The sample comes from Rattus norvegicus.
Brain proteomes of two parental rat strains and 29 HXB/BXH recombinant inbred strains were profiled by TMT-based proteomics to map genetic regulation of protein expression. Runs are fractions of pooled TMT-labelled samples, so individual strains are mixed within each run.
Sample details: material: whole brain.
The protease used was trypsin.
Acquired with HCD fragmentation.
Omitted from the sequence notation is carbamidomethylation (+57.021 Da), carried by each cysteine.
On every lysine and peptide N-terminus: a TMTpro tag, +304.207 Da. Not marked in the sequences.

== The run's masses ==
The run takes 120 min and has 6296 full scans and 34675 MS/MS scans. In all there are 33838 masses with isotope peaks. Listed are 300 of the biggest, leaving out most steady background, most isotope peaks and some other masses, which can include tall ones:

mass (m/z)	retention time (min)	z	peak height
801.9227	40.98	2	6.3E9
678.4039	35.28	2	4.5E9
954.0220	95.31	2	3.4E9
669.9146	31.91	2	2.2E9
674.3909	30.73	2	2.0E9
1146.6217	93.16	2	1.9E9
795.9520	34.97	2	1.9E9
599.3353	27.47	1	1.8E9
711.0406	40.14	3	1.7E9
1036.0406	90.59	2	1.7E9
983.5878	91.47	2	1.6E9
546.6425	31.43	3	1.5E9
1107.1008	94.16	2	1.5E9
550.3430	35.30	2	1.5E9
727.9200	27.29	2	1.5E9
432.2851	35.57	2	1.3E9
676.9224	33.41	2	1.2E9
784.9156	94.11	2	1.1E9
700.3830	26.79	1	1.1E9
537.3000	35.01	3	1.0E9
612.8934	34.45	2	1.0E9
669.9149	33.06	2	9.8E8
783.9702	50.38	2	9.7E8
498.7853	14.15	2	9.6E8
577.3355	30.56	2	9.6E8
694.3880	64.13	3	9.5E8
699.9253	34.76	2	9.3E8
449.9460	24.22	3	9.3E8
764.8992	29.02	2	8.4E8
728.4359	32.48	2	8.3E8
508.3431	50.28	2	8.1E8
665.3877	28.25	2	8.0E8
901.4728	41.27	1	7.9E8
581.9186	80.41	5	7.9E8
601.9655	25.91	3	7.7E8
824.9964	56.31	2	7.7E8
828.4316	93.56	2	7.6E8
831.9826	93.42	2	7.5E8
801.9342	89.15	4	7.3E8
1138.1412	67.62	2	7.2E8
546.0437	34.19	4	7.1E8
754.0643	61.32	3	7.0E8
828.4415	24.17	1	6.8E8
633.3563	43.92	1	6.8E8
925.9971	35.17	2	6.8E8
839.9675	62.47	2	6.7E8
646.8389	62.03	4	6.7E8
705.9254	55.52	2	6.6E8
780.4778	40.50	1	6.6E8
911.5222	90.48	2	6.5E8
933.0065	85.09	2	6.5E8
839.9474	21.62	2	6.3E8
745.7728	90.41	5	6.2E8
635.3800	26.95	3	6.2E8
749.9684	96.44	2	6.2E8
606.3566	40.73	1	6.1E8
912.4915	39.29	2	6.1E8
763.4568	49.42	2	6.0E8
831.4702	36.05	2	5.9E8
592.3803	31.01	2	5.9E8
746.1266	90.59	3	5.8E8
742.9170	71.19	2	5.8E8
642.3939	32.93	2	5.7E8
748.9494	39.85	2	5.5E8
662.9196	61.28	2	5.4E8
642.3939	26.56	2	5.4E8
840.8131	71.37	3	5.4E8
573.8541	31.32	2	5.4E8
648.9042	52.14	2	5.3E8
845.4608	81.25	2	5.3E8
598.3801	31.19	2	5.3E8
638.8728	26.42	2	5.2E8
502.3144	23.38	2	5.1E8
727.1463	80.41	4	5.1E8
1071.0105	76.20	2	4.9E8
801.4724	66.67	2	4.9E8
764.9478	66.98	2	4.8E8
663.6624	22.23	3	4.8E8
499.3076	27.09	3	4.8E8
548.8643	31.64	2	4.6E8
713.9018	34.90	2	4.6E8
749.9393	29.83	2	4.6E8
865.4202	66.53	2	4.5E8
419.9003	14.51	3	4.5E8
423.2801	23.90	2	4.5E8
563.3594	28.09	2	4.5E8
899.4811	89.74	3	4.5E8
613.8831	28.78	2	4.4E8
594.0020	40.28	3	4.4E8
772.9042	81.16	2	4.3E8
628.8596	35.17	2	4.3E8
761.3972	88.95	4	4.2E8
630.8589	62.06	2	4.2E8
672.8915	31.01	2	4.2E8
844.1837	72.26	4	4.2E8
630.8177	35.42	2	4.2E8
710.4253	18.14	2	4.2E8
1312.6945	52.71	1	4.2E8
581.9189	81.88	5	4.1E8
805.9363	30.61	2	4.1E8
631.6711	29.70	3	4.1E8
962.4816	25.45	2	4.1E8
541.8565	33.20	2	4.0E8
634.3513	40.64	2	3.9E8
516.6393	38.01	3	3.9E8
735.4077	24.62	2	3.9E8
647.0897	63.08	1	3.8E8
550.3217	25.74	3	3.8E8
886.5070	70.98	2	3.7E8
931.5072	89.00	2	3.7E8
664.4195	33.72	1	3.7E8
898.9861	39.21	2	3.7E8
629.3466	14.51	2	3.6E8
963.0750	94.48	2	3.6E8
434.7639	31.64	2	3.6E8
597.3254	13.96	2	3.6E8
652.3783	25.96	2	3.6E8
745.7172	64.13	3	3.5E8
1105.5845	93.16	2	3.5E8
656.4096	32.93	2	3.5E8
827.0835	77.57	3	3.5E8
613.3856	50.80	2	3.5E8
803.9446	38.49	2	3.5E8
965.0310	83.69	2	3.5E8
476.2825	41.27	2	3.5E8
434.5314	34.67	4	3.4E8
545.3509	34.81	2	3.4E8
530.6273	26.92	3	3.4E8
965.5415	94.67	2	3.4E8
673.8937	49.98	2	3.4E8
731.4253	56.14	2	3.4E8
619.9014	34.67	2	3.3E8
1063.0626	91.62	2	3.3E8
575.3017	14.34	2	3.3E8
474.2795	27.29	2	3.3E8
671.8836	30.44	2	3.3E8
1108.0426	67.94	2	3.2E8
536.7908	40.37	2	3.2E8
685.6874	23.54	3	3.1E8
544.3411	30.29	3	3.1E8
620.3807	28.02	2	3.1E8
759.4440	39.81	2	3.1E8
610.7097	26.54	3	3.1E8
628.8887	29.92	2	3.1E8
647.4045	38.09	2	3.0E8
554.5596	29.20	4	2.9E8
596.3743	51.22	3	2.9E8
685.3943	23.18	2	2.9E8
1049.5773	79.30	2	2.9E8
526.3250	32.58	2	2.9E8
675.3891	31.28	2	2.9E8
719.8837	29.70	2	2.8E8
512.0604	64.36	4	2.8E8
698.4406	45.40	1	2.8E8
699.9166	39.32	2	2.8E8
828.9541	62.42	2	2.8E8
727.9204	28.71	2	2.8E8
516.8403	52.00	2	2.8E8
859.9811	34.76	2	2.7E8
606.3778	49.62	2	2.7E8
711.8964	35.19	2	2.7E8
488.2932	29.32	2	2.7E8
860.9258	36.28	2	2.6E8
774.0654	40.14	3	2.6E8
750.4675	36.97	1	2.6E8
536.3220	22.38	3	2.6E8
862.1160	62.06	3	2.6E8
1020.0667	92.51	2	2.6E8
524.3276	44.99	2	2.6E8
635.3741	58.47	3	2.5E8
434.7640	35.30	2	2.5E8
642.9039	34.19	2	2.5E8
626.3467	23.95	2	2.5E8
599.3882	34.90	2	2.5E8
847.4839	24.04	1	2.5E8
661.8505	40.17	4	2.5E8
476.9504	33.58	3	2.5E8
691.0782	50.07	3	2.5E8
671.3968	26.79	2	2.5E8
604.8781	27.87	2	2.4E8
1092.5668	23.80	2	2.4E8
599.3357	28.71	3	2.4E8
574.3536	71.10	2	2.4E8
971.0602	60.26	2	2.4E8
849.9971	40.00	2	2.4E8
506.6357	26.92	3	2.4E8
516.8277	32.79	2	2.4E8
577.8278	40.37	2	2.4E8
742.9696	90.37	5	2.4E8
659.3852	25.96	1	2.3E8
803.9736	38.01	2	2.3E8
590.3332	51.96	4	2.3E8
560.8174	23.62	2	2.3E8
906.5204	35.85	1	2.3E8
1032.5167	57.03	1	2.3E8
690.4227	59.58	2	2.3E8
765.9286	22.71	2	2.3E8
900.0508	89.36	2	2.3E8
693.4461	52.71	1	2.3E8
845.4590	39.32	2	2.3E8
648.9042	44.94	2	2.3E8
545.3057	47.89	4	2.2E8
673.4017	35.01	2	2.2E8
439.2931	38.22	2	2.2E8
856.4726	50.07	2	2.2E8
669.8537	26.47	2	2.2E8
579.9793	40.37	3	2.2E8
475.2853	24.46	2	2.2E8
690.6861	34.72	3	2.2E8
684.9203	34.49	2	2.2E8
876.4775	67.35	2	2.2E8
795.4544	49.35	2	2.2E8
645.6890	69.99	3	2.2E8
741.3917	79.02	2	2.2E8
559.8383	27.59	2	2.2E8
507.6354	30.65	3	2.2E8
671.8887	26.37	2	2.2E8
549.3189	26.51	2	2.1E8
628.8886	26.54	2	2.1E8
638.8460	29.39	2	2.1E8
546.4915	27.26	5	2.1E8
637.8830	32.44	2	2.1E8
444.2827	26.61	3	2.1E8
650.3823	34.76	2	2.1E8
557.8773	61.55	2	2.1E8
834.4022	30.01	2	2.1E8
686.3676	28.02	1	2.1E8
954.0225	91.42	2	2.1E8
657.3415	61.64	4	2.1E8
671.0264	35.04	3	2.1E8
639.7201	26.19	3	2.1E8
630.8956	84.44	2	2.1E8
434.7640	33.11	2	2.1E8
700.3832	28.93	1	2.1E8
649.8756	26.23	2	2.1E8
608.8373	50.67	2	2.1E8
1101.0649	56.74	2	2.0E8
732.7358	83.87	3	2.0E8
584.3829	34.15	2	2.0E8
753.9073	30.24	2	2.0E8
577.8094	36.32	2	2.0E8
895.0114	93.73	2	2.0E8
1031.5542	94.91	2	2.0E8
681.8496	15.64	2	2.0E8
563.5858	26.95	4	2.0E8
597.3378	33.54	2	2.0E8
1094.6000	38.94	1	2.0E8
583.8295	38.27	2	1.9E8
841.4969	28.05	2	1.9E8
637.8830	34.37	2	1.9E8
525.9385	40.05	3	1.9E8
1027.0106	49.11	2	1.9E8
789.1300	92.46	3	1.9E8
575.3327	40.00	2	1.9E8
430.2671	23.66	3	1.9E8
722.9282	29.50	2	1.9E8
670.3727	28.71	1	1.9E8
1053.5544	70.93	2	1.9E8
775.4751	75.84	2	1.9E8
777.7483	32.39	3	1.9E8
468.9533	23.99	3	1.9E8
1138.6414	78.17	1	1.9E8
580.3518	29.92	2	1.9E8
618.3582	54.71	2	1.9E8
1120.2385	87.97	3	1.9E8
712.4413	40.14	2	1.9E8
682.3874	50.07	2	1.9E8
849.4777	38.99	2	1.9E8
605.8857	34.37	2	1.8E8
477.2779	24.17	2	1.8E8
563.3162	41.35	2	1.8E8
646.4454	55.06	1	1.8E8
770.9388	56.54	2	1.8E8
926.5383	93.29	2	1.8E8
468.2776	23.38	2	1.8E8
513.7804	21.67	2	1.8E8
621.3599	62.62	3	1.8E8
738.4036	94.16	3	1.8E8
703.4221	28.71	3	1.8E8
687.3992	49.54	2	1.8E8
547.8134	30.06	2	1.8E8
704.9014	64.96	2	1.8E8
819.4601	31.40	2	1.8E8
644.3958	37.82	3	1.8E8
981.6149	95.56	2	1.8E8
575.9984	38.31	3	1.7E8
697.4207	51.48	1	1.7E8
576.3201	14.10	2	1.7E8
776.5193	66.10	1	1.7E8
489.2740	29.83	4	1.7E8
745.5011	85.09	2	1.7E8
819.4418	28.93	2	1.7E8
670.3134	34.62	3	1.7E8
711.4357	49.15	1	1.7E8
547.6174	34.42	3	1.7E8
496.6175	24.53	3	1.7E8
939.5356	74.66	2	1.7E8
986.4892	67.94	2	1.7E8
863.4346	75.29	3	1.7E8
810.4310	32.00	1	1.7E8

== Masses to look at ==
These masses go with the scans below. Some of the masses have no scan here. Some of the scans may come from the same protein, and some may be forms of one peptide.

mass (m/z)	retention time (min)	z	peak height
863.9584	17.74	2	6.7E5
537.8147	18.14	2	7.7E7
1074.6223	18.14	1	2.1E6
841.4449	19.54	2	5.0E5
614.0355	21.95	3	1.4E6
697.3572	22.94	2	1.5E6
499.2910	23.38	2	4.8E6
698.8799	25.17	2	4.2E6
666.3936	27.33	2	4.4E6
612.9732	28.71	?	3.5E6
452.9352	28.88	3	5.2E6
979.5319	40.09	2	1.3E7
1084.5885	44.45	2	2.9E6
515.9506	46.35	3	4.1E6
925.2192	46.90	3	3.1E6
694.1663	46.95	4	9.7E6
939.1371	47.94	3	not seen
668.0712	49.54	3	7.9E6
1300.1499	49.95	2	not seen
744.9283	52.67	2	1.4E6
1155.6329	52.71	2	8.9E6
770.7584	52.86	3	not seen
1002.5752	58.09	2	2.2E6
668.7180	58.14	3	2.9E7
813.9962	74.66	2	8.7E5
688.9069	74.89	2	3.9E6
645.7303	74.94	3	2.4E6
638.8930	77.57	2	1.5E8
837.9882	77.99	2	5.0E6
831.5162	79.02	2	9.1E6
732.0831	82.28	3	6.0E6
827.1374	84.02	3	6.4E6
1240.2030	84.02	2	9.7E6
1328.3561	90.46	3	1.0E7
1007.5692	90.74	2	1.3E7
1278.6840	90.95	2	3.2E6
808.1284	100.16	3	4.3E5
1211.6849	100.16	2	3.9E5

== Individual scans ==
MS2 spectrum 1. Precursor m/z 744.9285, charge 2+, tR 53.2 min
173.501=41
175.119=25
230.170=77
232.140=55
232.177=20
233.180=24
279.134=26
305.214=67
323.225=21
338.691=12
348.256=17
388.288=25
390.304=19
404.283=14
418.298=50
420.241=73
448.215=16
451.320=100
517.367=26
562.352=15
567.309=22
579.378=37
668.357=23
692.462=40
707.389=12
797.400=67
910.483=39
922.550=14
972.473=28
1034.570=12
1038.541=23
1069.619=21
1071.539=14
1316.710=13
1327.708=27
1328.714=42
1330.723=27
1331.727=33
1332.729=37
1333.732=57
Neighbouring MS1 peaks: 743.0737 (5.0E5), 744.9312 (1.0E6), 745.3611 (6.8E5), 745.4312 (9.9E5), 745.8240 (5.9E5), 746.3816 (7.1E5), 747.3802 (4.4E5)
Annotation: y1 (451.320) | y2 (579.378) | y3 (692.462) | y5 (922.550) | y6 (1069.619) | b1 (420.241) | b2 (567.309) | b3 (668.357) | b4 (797.400) | b5 (910.483) | b6 (1038.541) | y2-NH3 (562.352) | whole tag (305.214)
Assignment: DFTELQK, probability 0.99
Protein: Microtubule-actin cross-linking factor 1 (Macf1, D3ZHV2)

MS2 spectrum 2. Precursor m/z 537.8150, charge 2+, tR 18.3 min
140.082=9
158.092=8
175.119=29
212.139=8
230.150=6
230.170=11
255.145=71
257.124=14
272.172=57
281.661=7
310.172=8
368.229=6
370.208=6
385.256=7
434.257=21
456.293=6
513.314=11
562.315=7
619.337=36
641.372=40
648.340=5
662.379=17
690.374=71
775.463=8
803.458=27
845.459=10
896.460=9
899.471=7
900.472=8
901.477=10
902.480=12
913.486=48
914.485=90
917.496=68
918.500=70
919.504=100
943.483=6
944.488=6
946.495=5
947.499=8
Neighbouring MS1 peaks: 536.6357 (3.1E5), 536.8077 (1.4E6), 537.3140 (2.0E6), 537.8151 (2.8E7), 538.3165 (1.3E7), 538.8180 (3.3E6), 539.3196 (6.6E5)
Annotation: y1 (175.119) | y2 (272.172) | y3 (385.256) | y4 (456.293) | y5 (513.314) | y6 (641.372) | b1 (434.257) | b2 (562.315) | b3 (619.337) | b4 (690.374) | b5 (803.458) | y1-NH3 (158.092) | y2-NH3 (255.145) | y3-NH3 (368.229) | a4 (662.379) | a5 (775.463) | QGA internal (257.124) | QGAI internal (370.208)
Assignment: EQGAIPR, probability 0.99
Protein: Catenin beta-1 (Ctnnb1, Q9WU82)

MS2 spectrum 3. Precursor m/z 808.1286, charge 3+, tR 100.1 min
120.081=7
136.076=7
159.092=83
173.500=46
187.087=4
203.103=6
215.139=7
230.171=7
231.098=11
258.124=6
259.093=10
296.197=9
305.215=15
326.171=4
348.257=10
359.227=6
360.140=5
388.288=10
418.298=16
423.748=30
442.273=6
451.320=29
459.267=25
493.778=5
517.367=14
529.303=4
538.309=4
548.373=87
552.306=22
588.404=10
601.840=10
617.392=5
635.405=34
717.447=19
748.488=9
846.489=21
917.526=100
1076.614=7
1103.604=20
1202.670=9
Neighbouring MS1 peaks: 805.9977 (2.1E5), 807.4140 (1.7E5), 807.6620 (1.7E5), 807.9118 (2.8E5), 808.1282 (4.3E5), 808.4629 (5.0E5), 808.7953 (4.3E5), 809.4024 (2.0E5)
Annotation: y1 (451.320) | y2 (548.373) | y3 (635.405) | y4 (748.488) | b1 (418.298) | b2 (517.367) | b3 (588.404) | b4 (717.447) | b5 (846.489) | b6 (917.526) | b7 (1103.604) | b8 (1202.670) | y3-H2O (617.392) | TE-CO internal (203.103) | LT internal (215.139) | TE internal (231.098) | AW internal (258.124) | EE internal (259.093) | TEE internal (360.140) | Imm-W (159.092) | whole tag (305.215)
Assignment: LVAEEAWVLTEELSPK, probability 0.99
Protein: BAI1-associated protein 3 (Baiap3, A0ABK0LCH6)

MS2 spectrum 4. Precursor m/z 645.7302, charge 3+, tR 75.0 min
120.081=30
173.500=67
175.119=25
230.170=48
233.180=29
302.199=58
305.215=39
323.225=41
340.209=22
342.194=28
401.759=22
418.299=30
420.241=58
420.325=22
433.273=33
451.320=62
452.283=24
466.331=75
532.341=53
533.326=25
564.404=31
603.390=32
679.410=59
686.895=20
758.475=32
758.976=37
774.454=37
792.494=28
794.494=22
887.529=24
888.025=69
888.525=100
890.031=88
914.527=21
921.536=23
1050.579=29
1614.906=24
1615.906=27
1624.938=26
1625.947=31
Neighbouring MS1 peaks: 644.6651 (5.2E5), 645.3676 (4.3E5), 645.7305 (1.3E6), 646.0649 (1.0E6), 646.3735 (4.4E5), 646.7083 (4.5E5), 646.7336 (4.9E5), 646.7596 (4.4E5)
Annotation: y1 (451.320) | y2 (564.404) | y4 (794.494) | y10++ (758.475) | b1 (420.241) | b2 (533.326) | b4++ (401.759) | b5-NH3 (914.527) | whole tag (305.215) | y10++ isotope (758.976)
Assignment: DIIREPLTELK, probability 0.95
Protein: Microtubule-actin cross-linking factor 1 (Macf1, D3ZHV2)

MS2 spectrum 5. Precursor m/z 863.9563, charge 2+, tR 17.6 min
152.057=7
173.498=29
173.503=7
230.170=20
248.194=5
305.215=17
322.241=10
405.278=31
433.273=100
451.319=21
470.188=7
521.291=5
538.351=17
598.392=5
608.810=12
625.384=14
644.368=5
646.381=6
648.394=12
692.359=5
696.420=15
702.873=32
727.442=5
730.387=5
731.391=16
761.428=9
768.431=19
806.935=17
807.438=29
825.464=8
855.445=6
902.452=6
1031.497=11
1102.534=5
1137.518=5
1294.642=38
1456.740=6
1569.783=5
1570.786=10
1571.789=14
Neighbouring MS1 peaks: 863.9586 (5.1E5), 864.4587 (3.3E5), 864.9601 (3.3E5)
Annotation: y1 (451.319) | y2 (538.351) | y3 (625.384) | y4 (696.420) | y5 (825.464) | y9 (1294.642) | b1 (433.273) | b3 (644.368) | b5 (902.452) | b6 (1031.497) | b7 (1102.534) | a1 (405.278) | p-NH3++ (855.445) | PNEE internal (470.188) | whole tag (305.215)
Assignment: QPNEEEASSK, probability 0.99
Protein: Splicing factor 3A subunit 1 (Sf3a1, D3ZQM0)

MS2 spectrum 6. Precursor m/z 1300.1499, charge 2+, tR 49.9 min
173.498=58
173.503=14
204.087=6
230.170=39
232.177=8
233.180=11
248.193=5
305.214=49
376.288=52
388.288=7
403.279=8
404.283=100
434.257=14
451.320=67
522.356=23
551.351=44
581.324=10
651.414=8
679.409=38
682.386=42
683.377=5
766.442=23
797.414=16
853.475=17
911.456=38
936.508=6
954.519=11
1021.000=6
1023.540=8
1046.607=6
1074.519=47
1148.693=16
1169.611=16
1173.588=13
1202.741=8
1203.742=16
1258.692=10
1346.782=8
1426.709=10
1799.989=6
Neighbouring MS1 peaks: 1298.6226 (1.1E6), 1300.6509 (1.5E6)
Annotation: y1 (451.320) | y2 (522.356) | y3 (682.386) | y4 (797.414) | y5 (911.456) | y6 (1074.519) | y7 (1173.588) | b1 (404.283) | b2 (551.351) | b3 (679.409) | b4 (766.442) | b5 (853.475) | b6 (954.519) | b8 (1169.611) | b10 (1426.709) | b6-H2O (936.508) | b7-H2O (1023.540) | a1 (376.288) | a3 (651.414) | whole tag (305.214)
Assignment: VFQSSTSQEQVYNDCAK, probability 0.99
Protein: Kinesin-1 heavy chain (Kif5b, Q2PQA9)

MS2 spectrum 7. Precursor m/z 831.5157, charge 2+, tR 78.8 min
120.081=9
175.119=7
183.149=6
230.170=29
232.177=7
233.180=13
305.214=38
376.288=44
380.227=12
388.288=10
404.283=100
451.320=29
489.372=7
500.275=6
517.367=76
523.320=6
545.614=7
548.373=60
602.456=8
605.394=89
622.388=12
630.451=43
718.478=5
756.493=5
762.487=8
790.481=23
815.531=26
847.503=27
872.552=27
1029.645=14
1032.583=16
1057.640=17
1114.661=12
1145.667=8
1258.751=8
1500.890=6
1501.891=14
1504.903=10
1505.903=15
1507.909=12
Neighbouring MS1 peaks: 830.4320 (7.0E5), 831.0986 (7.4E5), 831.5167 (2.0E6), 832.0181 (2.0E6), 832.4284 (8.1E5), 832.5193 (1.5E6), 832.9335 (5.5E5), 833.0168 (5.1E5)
Annotation: y1 (451.320) | y2 (548.373) | y3 (605.394) | y4 (718.478) | y5 (815.531) | y6 (872.552) | y7 (1032.583) | y8 (1145.667) | y9 (1258.751) | b1 (404.283) | b2 (517.367) | b3 (630.451) | b4 (790.481) | b5 (847.503) | b7 (1057.640) | b8 (1114.661) | a1 (376.288) | a2 (489.372) | a3 (602.456) | a4 (762.487) | a7 (1029.645) | whole tag (305.214)
Assignment: VLLCGPIGPK, probability 0.99
Protein: ADP-dependent glucokinase (Adpgk, G3V784)

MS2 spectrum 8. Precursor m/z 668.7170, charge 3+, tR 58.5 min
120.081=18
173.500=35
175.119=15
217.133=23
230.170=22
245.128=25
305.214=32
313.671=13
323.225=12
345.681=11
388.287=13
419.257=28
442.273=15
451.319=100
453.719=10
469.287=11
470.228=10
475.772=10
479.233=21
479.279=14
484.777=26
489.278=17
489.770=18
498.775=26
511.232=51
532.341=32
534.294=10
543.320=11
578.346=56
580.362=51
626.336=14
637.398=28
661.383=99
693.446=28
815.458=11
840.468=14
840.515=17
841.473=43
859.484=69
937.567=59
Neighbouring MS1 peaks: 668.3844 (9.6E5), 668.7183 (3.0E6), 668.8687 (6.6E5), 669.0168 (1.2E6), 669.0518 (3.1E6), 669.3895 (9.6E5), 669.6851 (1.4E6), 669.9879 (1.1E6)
Annotation: y1 (451.319) | y2 (580.362) | y3 (693.446) | y4 (840.515) | y5 (937.567) | y5++ (469.287) | b1 (419.257) | b2 (532.341) | b3 (661.383) | b5 (859.484) | b6++ (498.775) | b7++ (534.294) | b5-H2O (841.473) | b6-H2O++ (489.770) | PF-CO internal (217.133) | PF internal (245.128) | Imm-F (120.081) | whole tag (305.214)
Assignment: NIEPTHAPFIEK, probability 0.99
Protein: Microtubule-actin cross-linking factor 1 (Macf1, D3ZHV2)

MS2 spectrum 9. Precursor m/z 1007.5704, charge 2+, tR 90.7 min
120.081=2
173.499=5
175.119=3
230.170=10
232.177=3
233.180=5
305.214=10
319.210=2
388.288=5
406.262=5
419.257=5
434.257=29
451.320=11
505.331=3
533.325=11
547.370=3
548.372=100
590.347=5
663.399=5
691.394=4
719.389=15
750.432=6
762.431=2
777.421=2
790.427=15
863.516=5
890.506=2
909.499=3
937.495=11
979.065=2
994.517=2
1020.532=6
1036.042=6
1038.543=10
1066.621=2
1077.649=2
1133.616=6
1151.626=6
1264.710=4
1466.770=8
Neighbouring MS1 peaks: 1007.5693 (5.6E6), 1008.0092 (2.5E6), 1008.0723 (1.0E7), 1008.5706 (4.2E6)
Annotation: y1 (451.320) | y2 (548.372) | y3 (663.399) | y4 (750.432) | y5 (863.516) | y7 (1077.649) | b1 (434.257) | b2 (533.325) | b3 (590.347) | b4 (719.389) | b5 (790.427) | b6 (937.495) | b7 (1038.543) | b8 (1151.626) | b9 (1264.710) | b11 (1466.770) | b7-H2O (1020.532) | b8-H2O (1133.616) | a1 (406.262) | a2 (505.331) | a4 (691.394) | a5 (762.431) | a6 (909.499) | Imm-F (120.081) | whole tag (305.214)
Assignment: EVGEAFTILSDPK, probability 0.99
Protein: DnaJ homolog subfamily C member 7 (Dnajc7, A0A0G2K435)

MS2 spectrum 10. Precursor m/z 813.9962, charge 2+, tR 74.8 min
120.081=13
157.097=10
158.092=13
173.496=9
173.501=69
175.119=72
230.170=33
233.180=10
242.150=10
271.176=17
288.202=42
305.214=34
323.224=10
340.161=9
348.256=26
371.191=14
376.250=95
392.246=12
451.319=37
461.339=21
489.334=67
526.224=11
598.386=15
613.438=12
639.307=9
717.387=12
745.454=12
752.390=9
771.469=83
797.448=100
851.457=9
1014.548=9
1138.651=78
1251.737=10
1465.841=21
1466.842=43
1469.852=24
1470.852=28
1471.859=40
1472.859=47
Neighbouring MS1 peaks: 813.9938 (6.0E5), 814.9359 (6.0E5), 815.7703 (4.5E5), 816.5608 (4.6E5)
Annotation: y1 (175.119) | y2 (288.202) | y5 (613.438) | y10 (1138.651) | y11 (1251.737) | b1 (376.250) | b2 (489.334) | b7 (1014.548) | y1-NH3 (158.092) | y2-NH3 (271.176) | a1 (348.256) | a2 (461.339) | PNQ internal (340.161) | PNQGE internal (526.224) | PNQGEI internal (639.307) | whole tag (305.214)
Assignment: AIPNQGEILVIR, probability 0.90
Protein: Dynamin-2 (Dnm2, P39052)

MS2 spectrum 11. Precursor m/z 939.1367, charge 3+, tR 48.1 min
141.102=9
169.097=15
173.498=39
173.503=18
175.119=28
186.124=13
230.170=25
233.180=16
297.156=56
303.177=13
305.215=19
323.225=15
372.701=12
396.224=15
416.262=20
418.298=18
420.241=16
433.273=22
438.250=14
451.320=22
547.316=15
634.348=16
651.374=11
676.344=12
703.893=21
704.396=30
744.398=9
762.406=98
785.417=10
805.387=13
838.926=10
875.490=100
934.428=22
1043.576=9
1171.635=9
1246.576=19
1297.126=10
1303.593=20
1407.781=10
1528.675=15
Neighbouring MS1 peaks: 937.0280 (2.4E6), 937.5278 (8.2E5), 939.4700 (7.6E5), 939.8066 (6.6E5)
Annotation: y1 (175.119) | y2 (303.177) | y3 (416.262) | y5 (676.344) | y6 (805.387) | y7 (934.428) | y10 (1246.576) | y11 (1303.593) | b1 (433.273) | b2 (547.316) | b3 (634.348) | b4 (762.406) | b5 (875.490) | b7 (1043.576) | b8 (1171.635) | y13-NH3 (1528.675) | b4-H2O (744.398) | PA-CO internal (141.102) | PA internal (169.097) | PAQ internal (297.156) | PAQV internal (396.224) | whole tag (305.215)
Assignment: QNSQLPAQVQNGPSQEEMEIQR, probability 0.99
Protein: ENAH, actin regulator (Enah, A0A8I6GMP8)

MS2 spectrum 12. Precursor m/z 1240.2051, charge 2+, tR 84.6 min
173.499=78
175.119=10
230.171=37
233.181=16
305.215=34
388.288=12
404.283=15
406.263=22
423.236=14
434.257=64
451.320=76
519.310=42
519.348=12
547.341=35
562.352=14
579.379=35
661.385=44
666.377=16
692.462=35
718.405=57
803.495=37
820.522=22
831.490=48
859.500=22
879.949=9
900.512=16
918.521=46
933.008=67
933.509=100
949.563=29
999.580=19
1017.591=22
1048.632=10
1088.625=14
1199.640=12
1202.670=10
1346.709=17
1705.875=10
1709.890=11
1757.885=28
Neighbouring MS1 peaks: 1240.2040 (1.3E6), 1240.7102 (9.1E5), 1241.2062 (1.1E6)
Annotation: y1 (451.320) | y2 (579.379) | y3 (692.462) | y4 (820.522) | y5 (949.563) | y6 (1048.632) | b1 (434.257) | b2 (547.341) | b3 (661.385) | b4 (718.405) | b5 (831.490) | b6 (918.521) | b7 (1017.591) | b8 (1088.625) | b9 (1202.670) | y2-NH3 (562.352) | y4-NH3 (803.495) | b6-H2O (900.512) | b7-H2O (999.580) | a1 (406.263) | a2 (519.348) | whole tag (305.215)
Assignment: EINGISVANQTVEQLQK, probability 0.99
Protein: Peripheral plasma membrane protein CASK (Cask, Q62915)

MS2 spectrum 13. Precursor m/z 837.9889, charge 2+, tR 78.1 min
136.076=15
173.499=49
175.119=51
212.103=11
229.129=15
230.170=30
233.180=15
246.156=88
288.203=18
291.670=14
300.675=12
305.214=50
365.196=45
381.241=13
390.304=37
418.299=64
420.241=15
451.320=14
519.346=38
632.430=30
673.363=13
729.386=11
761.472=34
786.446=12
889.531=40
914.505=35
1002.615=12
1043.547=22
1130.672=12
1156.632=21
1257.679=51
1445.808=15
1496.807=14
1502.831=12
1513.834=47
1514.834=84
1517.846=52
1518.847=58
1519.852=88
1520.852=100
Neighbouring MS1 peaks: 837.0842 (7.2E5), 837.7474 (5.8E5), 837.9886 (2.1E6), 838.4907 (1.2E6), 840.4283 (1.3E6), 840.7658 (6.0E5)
Annotation: y1 (175.119) | y2 (246.156) | y6 (673.363) | y7 (786.446) | y8 (914.505) | y9 (1043.547) | y10 (1156.632) | y11 (1257.679) | b1 (418.299) | b2 (519.346) | b3 (632.430) | b4 (761.472) | b5 (889.531) | b6 (1002.615) | b7 (1130.672) | y2-NH3 (229.129) | a1 (390.304) | whole tag (305.214)
Assignment: LTLEQLQAVEAR, probability 0.99
Protein: U8 snoRNA-decapping enzyme (Nudt16, G3V7P6)

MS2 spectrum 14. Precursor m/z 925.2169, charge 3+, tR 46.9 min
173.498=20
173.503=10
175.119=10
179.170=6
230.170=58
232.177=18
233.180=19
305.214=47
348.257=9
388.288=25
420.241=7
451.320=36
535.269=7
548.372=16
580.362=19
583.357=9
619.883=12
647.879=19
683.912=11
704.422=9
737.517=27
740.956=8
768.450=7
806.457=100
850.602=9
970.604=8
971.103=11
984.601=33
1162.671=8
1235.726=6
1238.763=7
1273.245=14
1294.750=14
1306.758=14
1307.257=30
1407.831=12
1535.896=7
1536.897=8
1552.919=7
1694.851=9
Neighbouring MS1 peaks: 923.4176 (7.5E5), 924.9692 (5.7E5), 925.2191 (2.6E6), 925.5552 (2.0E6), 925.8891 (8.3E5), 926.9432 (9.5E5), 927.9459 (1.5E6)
Annotation: y1 (451.320) | y2 (580.362) | y4 (806.457) | y5 (1238.763) | y5++ (619.883) | y6++ (683.912) | b1 (737.517) | b2 (850.602) | b5++ (583.357) | b6 (1294.750) | b6++ (647.879) | b7 (1407.831) | b7++ (704.422) | b8 (1535.896) | b8++ (768.450) | b9++ (984.601) | whole tag (305.214) | b8 isotope (1536.897)
Assignment: KIGEEEIQKPEEK, probability 0.99
Protein: Splicing factor 3A subunit 1 (Sf3a1, D3ZQM0)

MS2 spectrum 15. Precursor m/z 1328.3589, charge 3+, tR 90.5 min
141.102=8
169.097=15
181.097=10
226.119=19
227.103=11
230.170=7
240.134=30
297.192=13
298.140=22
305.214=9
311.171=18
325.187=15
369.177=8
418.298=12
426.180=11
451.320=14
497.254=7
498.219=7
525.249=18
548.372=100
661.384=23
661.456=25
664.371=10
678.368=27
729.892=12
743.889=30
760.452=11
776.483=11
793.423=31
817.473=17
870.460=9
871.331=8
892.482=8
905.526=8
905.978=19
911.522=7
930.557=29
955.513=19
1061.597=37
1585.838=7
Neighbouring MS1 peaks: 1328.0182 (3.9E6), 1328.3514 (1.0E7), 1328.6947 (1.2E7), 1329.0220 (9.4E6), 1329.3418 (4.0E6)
Annotation: y1 (451.320) | y2 (548.372) | y3 (661.456) | y4 (776.483) | y5 (905.526) | b1 (418.298) | b3 (661.384) | b4 (760.452) | b5 (817.473) | b6 (930.557) | b7 (1061.597) | b13-CH4SO (1585.838) | PA-CO internal (141.102) | PA internal (169.097) | PGA internal (226.119) | PE internal (227.103) | PAA internal (240.134) | APE internal (298.140) | PAAA internal (311.171) | VPGA internal (325.187) | APEA internal (369.177) | PEAAE internal (498.219) | whole tag (305.214)
Assignment: IQDVGLMPMGGM[Oxidation]VPGAVPAAAPAPEAAEEEDLPK, probability 0.45; or IQDVGLMPM[Oxidation]GGMVPGAVPAAAPAPEAAEEEDLPK, probability 0.45
The site of the modification is ambiguous.
Protein: Large ribosomal subunit protein bL12m (Mrpl12, D3ZXF9)

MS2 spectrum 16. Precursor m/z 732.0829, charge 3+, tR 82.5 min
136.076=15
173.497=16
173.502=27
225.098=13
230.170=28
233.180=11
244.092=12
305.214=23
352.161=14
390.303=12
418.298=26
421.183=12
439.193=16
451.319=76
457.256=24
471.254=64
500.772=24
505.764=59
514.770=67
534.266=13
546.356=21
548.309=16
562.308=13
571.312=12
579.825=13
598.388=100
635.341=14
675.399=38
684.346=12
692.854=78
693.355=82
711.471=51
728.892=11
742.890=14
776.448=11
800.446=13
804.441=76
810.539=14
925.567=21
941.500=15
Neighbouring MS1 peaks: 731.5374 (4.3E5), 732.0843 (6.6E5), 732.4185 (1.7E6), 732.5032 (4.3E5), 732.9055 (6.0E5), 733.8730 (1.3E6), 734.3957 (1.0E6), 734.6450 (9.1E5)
Annotation: y1 (451.319) | y2 (598.388) | y3 (711.471) | y4 (810.539) | y5 (925.567) | b1 (418.298) | b2 (546.356) | b3 (675.399) | b4 (804.441) | b5 (941.500) | b5++ (471.254) | b6++ (514.770) | b7++ (571.312) | b8++ (635.341) | b9++ (692.854) | b6-H2O++ (505.764) | b7-H2O++ (562.308) | b9-NH3++ (684.346) | a1 (390.303) | a4 (776.448) | HS internal (225.098) | QD internal (244.092) | whole tag (305.214) | b9++ isotope (693.355)
Assignment: LQEEHSLQDVIFK, probability 0.99
Protein: Endoplasmic reticulum-Golgi intermediate compartment protein (Ergic2, A6IN52)

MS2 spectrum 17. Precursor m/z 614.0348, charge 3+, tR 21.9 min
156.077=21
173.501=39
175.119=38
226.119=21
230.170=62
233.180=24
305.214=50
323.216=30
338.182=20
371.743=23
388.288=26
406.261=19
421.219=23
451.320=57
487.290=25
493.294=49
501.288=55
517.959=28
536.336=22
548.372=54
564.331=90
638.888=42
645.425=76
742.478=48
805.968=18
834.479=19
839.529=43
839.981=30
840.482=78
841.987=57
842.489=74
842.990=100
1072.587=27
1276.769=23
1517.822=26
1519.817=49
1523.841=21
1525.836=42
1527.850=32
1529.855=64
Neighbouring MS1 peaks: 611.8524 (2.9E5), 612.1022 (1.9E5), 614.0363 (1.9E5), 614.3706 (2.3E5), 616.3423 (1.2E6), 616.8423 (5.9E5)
Annotation: y1 (451.320) | y2 (548.372) | y3 (645.425) | y3++ (323.216) | y4 (742.478) | y4++ (371.743) | y5 (839.529) | y9 (1276.769) | y9++ (638.888) | b1 (406.261) | b2 (493.294) | b3 (564.331) | b7++ (501.288) | a3 (536.336) | whole tag (305.214)
Assignment: TSAPPSRPPPPK, probability 0.99
Protein: Bridging integrator 2 (Bin2, Q68FR2)

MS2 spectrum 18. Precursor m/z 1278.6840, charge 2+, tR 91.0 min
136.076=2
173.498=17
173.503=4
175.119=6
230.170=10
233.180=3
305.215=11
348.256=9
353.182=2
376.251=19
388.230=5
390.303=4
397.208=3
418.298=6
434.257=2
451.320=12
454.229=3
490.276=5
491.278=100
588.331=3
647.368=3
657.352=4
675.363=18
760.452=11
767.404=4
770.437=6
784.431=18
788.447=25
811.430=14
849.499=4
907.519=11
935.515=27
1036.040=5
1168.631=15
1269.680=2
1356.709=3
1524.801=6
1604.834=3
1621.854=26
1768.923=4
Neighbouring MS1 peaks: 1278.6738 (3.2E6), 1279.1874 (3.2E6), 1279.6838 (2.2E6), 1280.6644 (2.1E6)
Annotation: y1 (175.119) | y3 (388.230) | y7 (784.431) | y11 (1168.631) | y12 (1269.680) | y13 (1356.709) | y15 (1524.801) | y16 (1621.854) | y16++ (811.430) | y17 (1768.923) | b1 (376.251) | b2 (491.278) | b3 (588.331) | b4 (675.363) | b5 (788.447) | b6 (935.515) | y7-NH3 (767.404) | y16-NH3 (1604.834) | b4-H2O (657.352) | b5-H2O (770.437) | a1 (348.256) | a4 (647.368) | a5 (760.452) | a6 (907.519) | PPAS internal (353.182) | PGLE internal (397.208) | PPAST internal (454.229) | whole tag (305.215)
Assignment: ADPSLFPPASTPSSLPGLEVNR, probability 0.99
Protein: Protein transport protein sec16 (Sec16a, A0A8I5ZTA3)

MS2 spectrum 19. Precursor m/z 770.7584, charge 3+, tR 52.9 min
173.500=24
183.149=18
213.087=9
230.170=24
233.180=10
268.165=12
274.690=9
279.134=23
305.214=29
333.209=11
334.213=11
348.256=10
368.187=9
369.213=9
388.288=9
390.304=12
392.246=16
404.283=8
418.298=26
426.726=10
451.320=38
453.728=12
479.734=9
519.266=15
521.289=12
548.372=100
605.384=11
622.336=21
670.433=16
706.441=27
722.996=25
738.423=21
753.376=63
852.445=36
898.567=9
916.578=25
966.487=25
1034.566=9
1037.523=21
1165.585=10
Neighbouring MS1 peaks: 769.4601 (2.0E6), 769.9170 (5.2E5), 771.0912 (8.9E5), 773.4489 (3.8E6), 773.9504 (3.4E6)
Annotation: y1 (451.320) | y2 (548.372) | y2++ (274.690) | y4 (706.441) | y6 (916.578) | b1 (392.246) | b2 (521.289) | b3 (622.336) | b4 (753.376) | b5 (852.445) | b6 (966.487) | b7 (1037.523) | b8 (1165.585) | y6-H2O (898.567) | PLG internal (268.165) | TPLG internal (369.213) | whole tag (305.214)
Assignment: SETMVNAQQTPLGTPK, probability 0.99
Protein: Paralemmin-1 (Palm, Q920Q0)

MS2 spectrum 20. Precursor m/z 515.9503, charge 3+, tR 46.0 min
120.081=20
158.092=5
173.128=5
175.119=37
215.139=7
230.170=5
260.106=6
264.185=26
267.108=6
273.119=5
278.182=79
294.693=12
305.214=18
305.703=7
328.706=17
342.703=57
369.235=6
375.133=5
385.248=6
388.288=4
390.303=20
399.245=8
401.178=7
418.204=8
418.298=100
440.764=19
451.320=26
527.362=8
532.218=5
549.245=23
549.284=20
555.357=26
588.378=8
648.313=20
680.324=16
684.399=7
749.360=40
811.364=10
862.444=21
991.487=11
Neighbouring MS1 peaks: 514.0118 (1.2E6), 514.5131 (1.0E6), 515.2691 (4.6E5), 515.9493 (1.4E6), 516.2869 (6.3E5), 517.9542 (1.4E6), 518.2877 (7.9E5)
Annotation: y1 (175.119) | y3 (418.204) | y4 (549.245) | y5 (648.313) | y6 (749.360) | y7 (862.444) | y8 (991.487) | b1 (418.298) | b2 (555.357) | b2++ (278.182) | b3 (684.399) | b3++ (342.703) | b4++ (399.245) | y1-NH3 (158.092) | y2-NH3 (273.119) | y3-NH3 (401.178) | y4-NH3 (532.218) | b5-H2O++ (440.764) | a1 (390.303) | a2 (527.362) | LT internal (215.139) | MQ internal (260.106) | HE internal (267.108) | MQD internal (375.133) | whole tag (305.214)
Assignment: LHELTVMQDR, probability 0.99
Protein: Kinesin-1 heavy chain (Kif5b, Q2PQA9)

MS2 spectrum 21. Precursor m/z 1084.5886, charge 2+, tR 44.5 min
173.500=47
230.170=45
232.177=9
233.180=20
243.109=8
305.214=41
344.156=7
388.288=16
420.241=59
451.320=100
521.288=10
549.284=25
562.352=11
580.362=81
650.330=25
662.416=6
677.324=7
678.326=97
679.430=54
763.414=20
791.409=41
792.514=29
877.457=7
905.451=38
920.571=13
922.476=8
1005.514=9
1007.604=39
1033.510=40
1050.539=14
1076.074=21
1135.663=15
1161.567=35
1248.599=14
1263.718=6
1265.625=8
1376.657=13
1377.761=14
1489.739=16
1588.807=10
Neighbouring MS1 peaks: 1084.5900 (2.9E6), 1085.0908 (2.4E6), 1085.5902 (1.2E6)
Annotation: y1 (451.320) | y2 (580.362) | y3 (679.430) | y4 (792.514) | y5 (920.571) | y6 (1007.604) | y7 (1135.663) | y8 (1263.718) | y9 (1377.761) | b1 (420.241) | b2 (549.284) | b3 (678.326) | b4 (791.409) | b5 (905.451) | b6 (1033.510) | b7 (1161.567) | b8 (1248.599) | b9 (1376.657) | b10 (1489.739) | b11 (1588.807) | y2-H2O (562.352) | a2 (521.288) | a3 (650.330) | a4 (763.414) | a5 (877.457) | a6 (1005.514) | p-NH3++ (1076.074) | NQ internal (243.109) | QQS internal (344.156) | whole tag (305.214)
Assignment: DEEINQQSQLVEK, probability 0.99
Protein: Kinesin-1 heavy chain (Kif5b, Q2PQA9)

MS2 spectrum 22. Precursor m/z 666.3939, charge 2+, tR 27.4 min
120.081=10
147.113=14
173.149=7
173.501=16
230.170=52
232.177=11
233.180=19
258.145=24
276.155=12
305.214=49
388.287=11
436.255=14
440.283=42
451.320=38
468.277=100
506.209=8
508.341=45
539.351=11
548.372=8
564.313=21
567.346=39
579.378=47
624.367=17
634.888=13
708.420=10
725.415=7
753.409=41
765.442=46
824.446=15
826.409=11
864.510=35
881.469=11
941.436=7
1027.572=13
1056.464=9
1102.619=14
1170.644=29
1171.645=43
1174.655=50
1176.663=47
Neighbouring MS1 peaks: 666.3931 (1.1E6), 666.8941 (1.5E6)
Annotation: y1 (451.320) | y2 (508.341) | y3 (579.378) | y4 (708.420) | y5 (765.442) | y6 (864.510) | b1 (468.277) | b2 (567.346) | b3 (624.367) | b4 (753.409) | b5 (824.446) | b6 (881.469) | a1 (440.283) | a2 (539.351) | a4 (725.415) | whole tag (305.214)
Assignment: YVGEAGK, probability 0.99
Protein: Protein TANC2 (Tanc2, F1LTE0)

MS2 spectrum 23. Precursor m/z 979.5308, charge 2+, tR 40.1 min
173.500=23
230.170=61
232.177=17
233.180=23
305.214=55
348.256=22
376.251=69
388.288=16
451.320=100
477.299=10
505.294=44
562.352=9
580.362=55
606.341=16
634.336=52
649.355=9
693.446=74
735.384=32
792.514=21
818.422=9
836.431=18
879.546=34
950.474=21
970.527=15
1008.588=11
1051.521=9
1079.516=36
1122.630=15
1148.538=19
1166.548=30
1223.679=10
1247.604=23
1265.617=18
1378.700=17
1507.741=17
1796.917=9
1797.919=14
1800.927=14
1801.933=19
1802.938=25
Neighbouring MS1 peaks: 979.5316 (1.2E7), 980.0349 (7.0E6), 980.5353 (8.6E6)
Annotation: y1 (451.320) | y2 (580.362) | y3 (693.446) | y4 (792.514) | y5 (879.546) | y6 (1008.588) | y7 (1122.630) | y8 (1223.679) | b1 (376.251) | b2 (505.294) | b3 (634.336) | b4 (735.384) | b5 (836.431) | b6 (950.474) | b7 (1079.516) | b8 (1166.548) | b9 (1265.617) | b10 (1378.700) | b11 (1507.741) | y2-H2O (562.352) | b5-H2O (818.422) | b8-H2O (1148.538) | b9-H2O (1247.604) | a1 (348.256) | a2 (477.299) | a3 (606.341) | a7 (1051.521) | p-H2O++ (970.527) | whole tag (305.214)
Assignment: AEETTNESVLEK, probability 0.99
Protein: Nuclear autoantigenic sperm protein (Nasp, Q66HD3)

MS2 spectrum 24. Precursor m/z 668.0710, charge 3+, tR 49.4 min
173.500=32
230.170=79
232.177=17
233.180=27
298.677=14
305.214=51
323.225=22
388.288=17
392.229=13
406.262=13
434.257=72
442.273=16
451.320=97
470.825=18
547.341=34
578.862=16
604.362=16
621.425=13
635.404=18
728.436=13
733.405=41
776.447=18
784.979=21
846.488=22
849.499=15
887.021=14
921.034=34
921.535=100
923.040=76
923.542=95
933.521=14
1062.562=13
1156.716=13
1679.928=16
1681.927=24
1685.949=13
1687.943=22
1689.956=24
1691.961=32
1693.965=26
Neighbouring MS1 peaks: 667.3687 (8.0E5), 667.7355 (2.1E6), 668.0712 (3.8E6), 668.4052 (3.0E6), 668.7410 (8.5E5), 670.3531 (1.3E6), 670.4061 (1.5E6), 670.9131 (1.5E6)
Annotation: y1 (451.320) | y3++ (470.825) | y5 (1156.716) | y5++ (578.862) | y6++ (635.404) | y8++ (728.436) | y9++ (784.979) | b1 (434.257) | b2 (547.341) | b3 (604.362) | b4 (733.405) | b5 (846.488) | b6 (933.521) | b7 (1062.562) | b9++ (776.447) | a1 (406.262) | whole tag (305.214)
Assignment: ELGELSEGKK, probability 0.99
Protein: 15-oxoprostaglandin 13-reductase (Ptgr3, D4A264)

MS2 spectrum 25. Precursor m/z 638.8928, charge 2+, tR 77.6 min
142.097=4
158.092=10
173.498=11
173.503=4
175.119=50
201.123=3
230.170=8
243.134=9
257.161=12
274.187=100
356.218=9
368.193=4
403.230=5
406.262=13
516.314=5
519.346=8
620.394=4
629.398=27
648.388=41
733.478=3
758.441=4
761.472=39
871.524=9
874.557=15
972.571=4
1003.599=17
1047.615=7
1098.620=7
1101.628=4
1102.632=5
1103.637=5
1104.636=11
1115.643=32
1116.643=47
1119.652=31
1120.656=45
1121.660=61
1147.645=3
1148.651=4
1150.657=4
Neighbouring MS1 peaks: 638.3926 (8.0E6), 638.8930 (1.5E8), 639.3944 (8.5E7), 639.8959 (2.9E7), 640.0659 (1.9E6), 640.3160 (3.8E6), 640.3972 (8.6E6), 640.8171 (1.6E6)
Annotation: y1 (175.119) | y3 (403.230) | y4 (516.314) | y5 (629.398) | y6 (758.441) | y7 (871.524) | b1 (406.262) | b2 (519.346) | b3 (648.388) | b4 (761.472) | b5 (874.557) | y1-NH3 (158.092) | a3 (620.394) | a4 (733.478) | LEI internal (356.218)
Assignment: TLEILDLR, probability 0.80; or something else, probability 0.20
Protein: NLR family, CARD domain containing 3 (Nlrc3, D3ZYP9), if the peptide is right

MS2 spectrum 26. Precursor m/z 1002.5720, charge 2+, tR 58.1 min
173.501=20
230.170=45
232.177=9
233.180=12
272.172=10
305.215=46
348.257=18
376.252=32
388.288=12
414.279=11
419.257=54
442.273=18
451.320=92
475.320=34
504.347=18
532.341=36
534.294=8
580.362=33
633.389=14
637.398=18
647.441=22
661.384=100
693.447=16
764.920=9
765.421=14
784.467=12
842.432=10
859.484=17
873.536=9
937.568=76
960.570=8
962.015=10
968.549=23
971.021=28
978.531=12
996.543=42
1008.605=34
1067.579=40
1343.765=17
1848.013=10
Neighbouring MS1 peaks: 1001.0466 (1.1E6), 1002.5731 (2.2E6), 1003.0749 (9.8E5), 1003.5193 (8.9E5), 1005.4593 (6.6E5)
Same neutral mass as scan 8, in a different charge state and at about the same time. Shared peaks include that scan's b2, b3, b5, b7++, y1, y2, y3 and y5.
Annotation: y1 (451.320) | y2 (580.362) | y3 (693.447) | y5 (937.568) | y6 (1008.605) | y9 (1343.765) | b1 (419.257) | b2 (532.341) | b3 (661.384) | b5 (859.484) | b6 (996.543) | b7 (1067.579) | b7++ (534.294) | b6-H2O (978.531) | a2 (504.347) | a3 (633.389) | a6 (968.549) | whole tag (305.215)
Assignment: NIEPTHAPFIEK, probability 0.99
Protein: Microtubule-actin cross-linking factor 1 (Macf1, D3ZHV2)

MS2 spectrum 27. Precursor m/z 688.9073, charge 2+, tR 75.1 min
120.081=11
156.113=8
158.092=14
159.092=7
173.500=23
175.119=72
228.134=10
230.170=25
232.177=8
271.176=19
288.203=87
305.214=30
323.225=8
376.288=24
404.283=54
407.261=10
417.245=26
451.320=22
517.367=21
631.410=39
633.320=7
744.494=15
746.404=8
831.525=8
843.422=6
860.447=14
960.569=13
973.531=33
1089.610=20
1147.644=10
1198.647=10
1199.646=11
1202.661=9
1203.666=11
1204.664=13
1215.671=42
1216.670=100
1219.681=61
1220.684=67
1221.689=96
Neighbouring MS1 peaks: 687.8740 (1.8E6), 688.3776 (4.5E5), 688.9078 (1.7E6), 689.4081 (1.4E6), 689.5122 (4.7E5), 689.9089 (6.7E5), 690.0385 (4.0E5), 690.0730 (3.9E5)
Annotation: y1 (175.119) | y2 (288.203) | y3 (417.245) | y5 (633.320) | y6 (746.404) | y7 (860.447) | y8 (973.531) | b1 (404.283) | b2 (517.367) | b3 (631.410) | b4 (744.494) | b5 (831.525) | b6 (960.569) | b7 (1089.610) | y1-NH3 (158.092) | y2-NH3 (271.176) | y7-NH3 (843.422) | a1 (376.288) | LN internal (228.134) | whole tag (305.214)
Assignment: VLNLSEELR, probability 0.99
Protein: Disheveled-associated activator of morphogenesis 1 (Daam1, A0A8I6GM04)

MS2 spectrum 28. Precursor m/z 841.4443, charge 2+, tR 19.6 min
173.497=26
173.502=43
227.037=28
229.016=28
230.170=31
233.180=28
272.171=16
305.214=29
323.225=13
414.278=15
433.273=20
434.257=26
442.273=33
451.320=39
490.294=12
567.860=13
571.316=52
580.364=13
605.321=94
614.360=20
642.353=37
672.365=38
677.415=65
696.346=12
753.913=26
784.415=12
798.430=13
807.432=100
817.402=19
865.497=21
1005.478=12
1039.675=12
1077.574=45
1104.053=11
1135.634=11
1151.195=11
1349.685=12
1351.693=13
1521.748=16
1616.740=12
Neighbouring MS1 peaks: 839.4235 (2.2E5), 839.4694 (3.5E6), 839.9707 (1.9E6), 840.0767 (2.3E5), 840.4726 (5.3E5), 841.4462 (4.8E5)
Annotation: y1 (451.320) | y2 (580.364) | y3 (677.415) | y5 (865.497) | y7 (1077.574) | b1 (433.273) | b2 (490.294) | b3 (605.321) | b5 (817.402) | b7 (1005.478) | whole tag (305.214)
Assignment: QGDPDSTPEK, probability 0.99
Protein: DnaJ homolog subfamily C member 12 (Dnajc12, Q925T0)

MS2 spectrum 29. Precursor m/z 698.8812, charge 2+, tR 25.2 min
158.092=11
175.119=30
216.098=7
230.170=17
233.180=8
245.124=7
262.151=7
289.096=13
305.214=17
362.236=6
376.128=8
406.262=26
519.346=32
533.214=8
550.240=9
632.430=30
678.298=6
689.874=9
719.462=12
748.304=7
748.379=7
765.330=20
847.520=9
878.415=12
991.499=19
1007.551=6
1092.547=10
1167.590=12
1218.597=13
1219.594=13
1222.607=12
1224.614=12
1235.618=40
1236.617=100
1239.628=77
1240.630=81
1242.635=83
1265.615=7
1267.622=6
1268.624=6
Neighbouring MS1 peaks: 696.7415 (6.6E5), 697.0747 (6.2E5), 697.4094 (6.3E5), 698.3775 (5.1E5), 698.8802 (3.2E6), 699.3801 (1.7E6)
Annotation: y1 (175.119) | y2 (262.151) | y4 (550.240) | y5 (678.298) | y6 (765.330) | y7 (878.415) | y8 (991.499) | b1 (406.262) | b2 (519.346) | b3 (632.430) | b4 (719.462) | b5 (847.520) | b6 (1007.551) | y1-NH3 (158.092) | y2-NH3 (245.124) | y4-NH3 (533.214) | y6-NH3 (748.304) | p-H2O++ (689.874) | SQC internal (376.128) | whole tag (305.214)
Assignment: TLISQCQSR, probability 0.99
Protein: Dedicator of cytokinesis protein 4 (Dock4, A0A8I5ZNR8)

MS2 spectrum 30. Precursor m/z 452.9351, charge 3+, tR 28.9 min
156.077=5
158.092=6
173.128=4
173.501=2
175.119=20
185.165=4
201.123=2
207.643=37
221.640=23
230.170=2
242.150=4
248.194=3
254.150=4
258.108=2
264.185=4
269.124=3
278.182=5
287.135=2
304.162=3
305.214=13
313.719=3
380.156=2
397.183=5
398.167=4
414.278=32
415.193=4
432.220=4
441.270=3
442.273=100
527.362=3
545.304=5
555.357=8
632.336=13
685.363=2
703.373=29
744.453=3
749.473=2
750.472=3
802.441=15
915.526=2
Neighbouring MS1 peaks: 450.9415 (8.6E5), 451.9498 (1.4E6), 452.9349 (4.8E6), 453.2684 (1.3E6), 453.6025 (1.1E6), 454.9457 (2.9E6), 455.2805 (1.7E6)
Annotation: y1 (175.119) | y2 (304.162) | y3 (432.220) | y4 (545.304) | y5 (632.336) | y6 (703.373) | y7 (802.441) | y8 (915.526) | b1 (442.273) | b1++ (221.640) | b2 (555.357) | b2++ (278.182) | y1-NH3 (158.092) | y2-NH3 (287.135) | y3-NH3 (415.193) | y6-H2O (685.363) | a1 (414.278) | a2 (527.362) | SL-CO internal (173.128) | SL internal (201.123) | LQ internal (242.150) | QE internal (258.108) | whole tag (305.214)
Assignment: HIVASLQER, probability 0.99
Protein: Palmitoyltransferase ZDHHC5 (Zdhhc5, Q2THW7)

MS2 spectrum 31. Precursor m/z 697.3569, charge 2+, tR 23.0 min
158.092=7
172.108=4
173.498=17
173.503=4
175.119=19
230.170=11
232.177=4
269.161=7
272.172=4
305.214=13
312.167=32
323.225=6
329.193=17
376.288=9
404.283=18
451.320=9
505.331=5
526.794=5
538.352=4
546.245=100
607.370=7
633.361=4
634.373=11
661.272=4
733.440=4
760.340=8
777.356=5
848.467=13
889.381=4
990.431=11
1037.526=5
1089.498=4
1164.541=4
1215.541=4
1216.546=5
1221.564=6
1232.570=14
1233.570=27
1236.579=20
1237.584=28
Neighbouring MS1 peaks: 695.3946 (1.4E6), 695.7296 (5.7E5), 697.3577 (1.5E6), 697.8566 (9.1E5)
Annotation: y1 (175.119) | y3 (329.193) | y5 (546.245) | y6 (661.272) | y7 (760.340) | y8 (889.381) | y9 (990.431) | b1 (404.283) | b2 (505.331) | b3 (634.373) | b4 (733.440) | b5 (848.467) | y1-NH3 (158.092) | y3-NH3 (312.167) | a1 (376.288) | whole tag (305.214)
Assignment: VTEVDGCPGR, probability 0.99
Protein: Nuclear transcription factor, X-box binding-like 1 (Nfxl1, F1LNF3)

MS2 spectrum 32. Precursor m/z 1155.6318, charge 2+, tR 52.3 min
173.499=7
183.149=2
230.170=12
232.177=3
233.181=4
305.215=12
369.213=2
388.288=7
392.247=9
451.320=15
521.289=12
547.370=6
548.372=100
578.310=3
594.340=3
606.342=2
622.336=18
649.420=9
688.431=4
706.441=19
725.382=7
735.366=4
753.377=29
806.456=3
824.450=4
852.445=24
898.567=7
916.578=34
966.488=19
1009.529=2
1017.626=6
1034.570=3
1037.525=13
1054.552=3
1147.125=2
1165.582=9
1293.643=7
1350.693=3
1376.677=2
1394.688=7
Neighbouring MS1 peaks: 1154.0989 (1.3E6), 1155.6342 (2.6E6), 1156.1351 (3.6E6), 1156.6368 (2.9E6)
The same neutral mass as scan 19, at another charge. Shared peaks include scan 19's b5, b6, b7, b8, y1, y2, y4 and y6.
Annotation: y1 (451.320) | y2 (548.372) | y3 (649.420) | y4 (706.441) | y6 (916.578) | y7 (1017.626) | b1 (392.247) | b2 (521.289) | b3 (622.336) | b4 (753.377) | b5 (852.445) | b6 (966.488) | b7 (1037.525) | b8 (1165.582) | b9 (1293.643) | b10 (1394.688) | y4-H2O (688.431) | y6-H2O (898.567) | b4-H2O (735.366) | b10-H2O (1376.677) | a3 (594.340) | a4 (725.382) | a5 (824.450) | a7 (1009.529) | p-NH3++ (1147.125) | TPLG internal (369.213) | whole tag (305.215)
Assignment: SETMVNAQQTPLGTPK, probability 0.99
Protein: Paralemmin-1 (Palm, Q920Q0)

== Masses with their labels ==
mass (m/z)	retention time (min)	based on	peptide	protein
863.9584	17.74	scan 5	QPNEEEASSK	Sf3a1
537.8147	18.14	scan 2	EQGAIPR	Ctnnb1
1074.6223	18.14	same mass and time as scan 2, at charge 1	EQGAIPR	Ctnnb1
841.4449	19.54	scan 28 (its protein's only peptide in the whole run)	QGDPDSTPEK	Dnajc12 (rests on one peptide)
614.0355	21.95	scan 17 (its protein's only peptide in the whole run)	TSAPPSRPPPPK	Bin2 (rests on one peptide)
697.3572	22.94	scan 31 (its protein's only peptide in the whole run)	VTEVDGCPGR	Nfxl1 (rests on one peptide)
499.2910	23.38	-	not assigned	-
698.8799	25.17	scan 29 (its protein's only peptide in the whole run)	TLISQCQSR	Dock4 (rests on one peptide)
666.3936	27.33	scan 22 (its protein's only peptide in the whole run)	YVGEAGK	Tanc2 (rests on one peptide)
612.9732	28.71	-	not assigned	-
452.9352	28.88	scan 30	HIVASLQER	Zdhhc5
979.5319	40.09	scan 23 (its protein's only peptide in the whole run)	AEETTNESVLEK	Nasp (rests on one peptide)
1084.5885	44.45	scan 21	DEEINQQSQLVEK	Kif5b
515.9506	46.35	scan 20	LHELTVMQDR	Kif5b
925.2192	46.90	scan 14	KIGEEEIQKPEEK	Sf3a1
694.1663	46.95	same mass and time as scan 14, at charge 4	KIGEEEIQKPEEK	Sf3a1
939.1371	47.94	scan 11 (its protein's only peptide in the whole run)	QNSQLPAQVQNGPSQEEMEIQR	Enah (rests on one peptide)
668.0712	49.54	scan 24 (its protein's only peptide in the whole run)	ELGELSEGKK	Ptgr3 (rests on one peptide)
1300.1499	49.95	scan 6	VFQSSTSQEQVYNDCAK	Kif5b
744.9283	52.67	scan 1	DFTELQK	Macf1
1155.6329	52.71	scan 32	SETMVNAQQTPLGTPK	Palm
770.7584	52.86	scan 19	SETMVNAQQTPLGTPK	Palm
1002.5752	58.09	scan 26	NIEPTHAPFIEK	Macf1
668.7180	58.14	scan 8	NIEPTHAPFIEK	Macf1
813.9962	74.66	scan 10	AIPNQGEILVIR	Dnm2
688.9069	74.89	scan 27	VLNLSEELR	Daam1
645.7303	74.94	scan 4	DIIREPLTELK	Macf1
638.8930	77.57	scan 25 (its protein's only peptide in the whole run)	TLEILDLR (uncertain)	Nlrc3, if the peptide is right (rests on one peptide)
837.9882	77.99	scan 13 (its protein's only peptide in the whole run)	LTLEQLQAVEAR	Nudt16 (rests on one peptide)
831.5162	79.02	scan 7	VLLCGPIGPK	Adpgk
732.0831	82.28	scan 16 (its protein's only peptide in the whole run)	LQEEHSLQDVIFK	Ergic2 (rests on one peptide)
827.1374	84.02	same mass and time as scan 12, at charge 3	EINGISVANQTVEQLQK	Cask
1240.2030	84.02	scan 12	EINGISVANQTVEQLQK	Cask
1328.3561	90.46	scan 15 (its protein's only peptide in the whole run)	IQDVGLMPMGGM[Oxidation]VPGAVPAAAPAPEAAEEEDLPK (site uncertain)	Mrpl12 (rests on one peptide)
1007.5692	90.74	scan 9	EVGEAFTILSDPK	Dnajc7
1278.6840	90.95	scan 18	ADPSLFPPASTPSSLPGLEVNR	Sec16a
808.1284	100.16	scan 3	LVAEEAWVLTEELSPK	Baiap3
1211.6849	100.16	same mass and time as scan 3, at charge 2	LVAEEAWVLTEELSPK	Baiap3

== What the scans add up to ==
- Scans 1, 4, 8 and 26: 3 peptides of Microtubule-actin cross-linking factor 1 (Macf1, D3ZHV2). These scans cover residues 2240-2246, 4233-4243 and 4990-5001 of its 5430 residues.
- Scans 5 and 14: 2 peptides of Splicing factor 3A subunit 1 (Sf3a1, D3ZQM0). These scans cover residues 21-30 and 485-497 of its 791 residues.
- Scans 6, 20 and 21: 3 peptides of Kinesin-1 heavy chain (Kif5b, Q2PQA9). These scans cover residues 51-67, 436-448 and 765-774 of its 963 residues.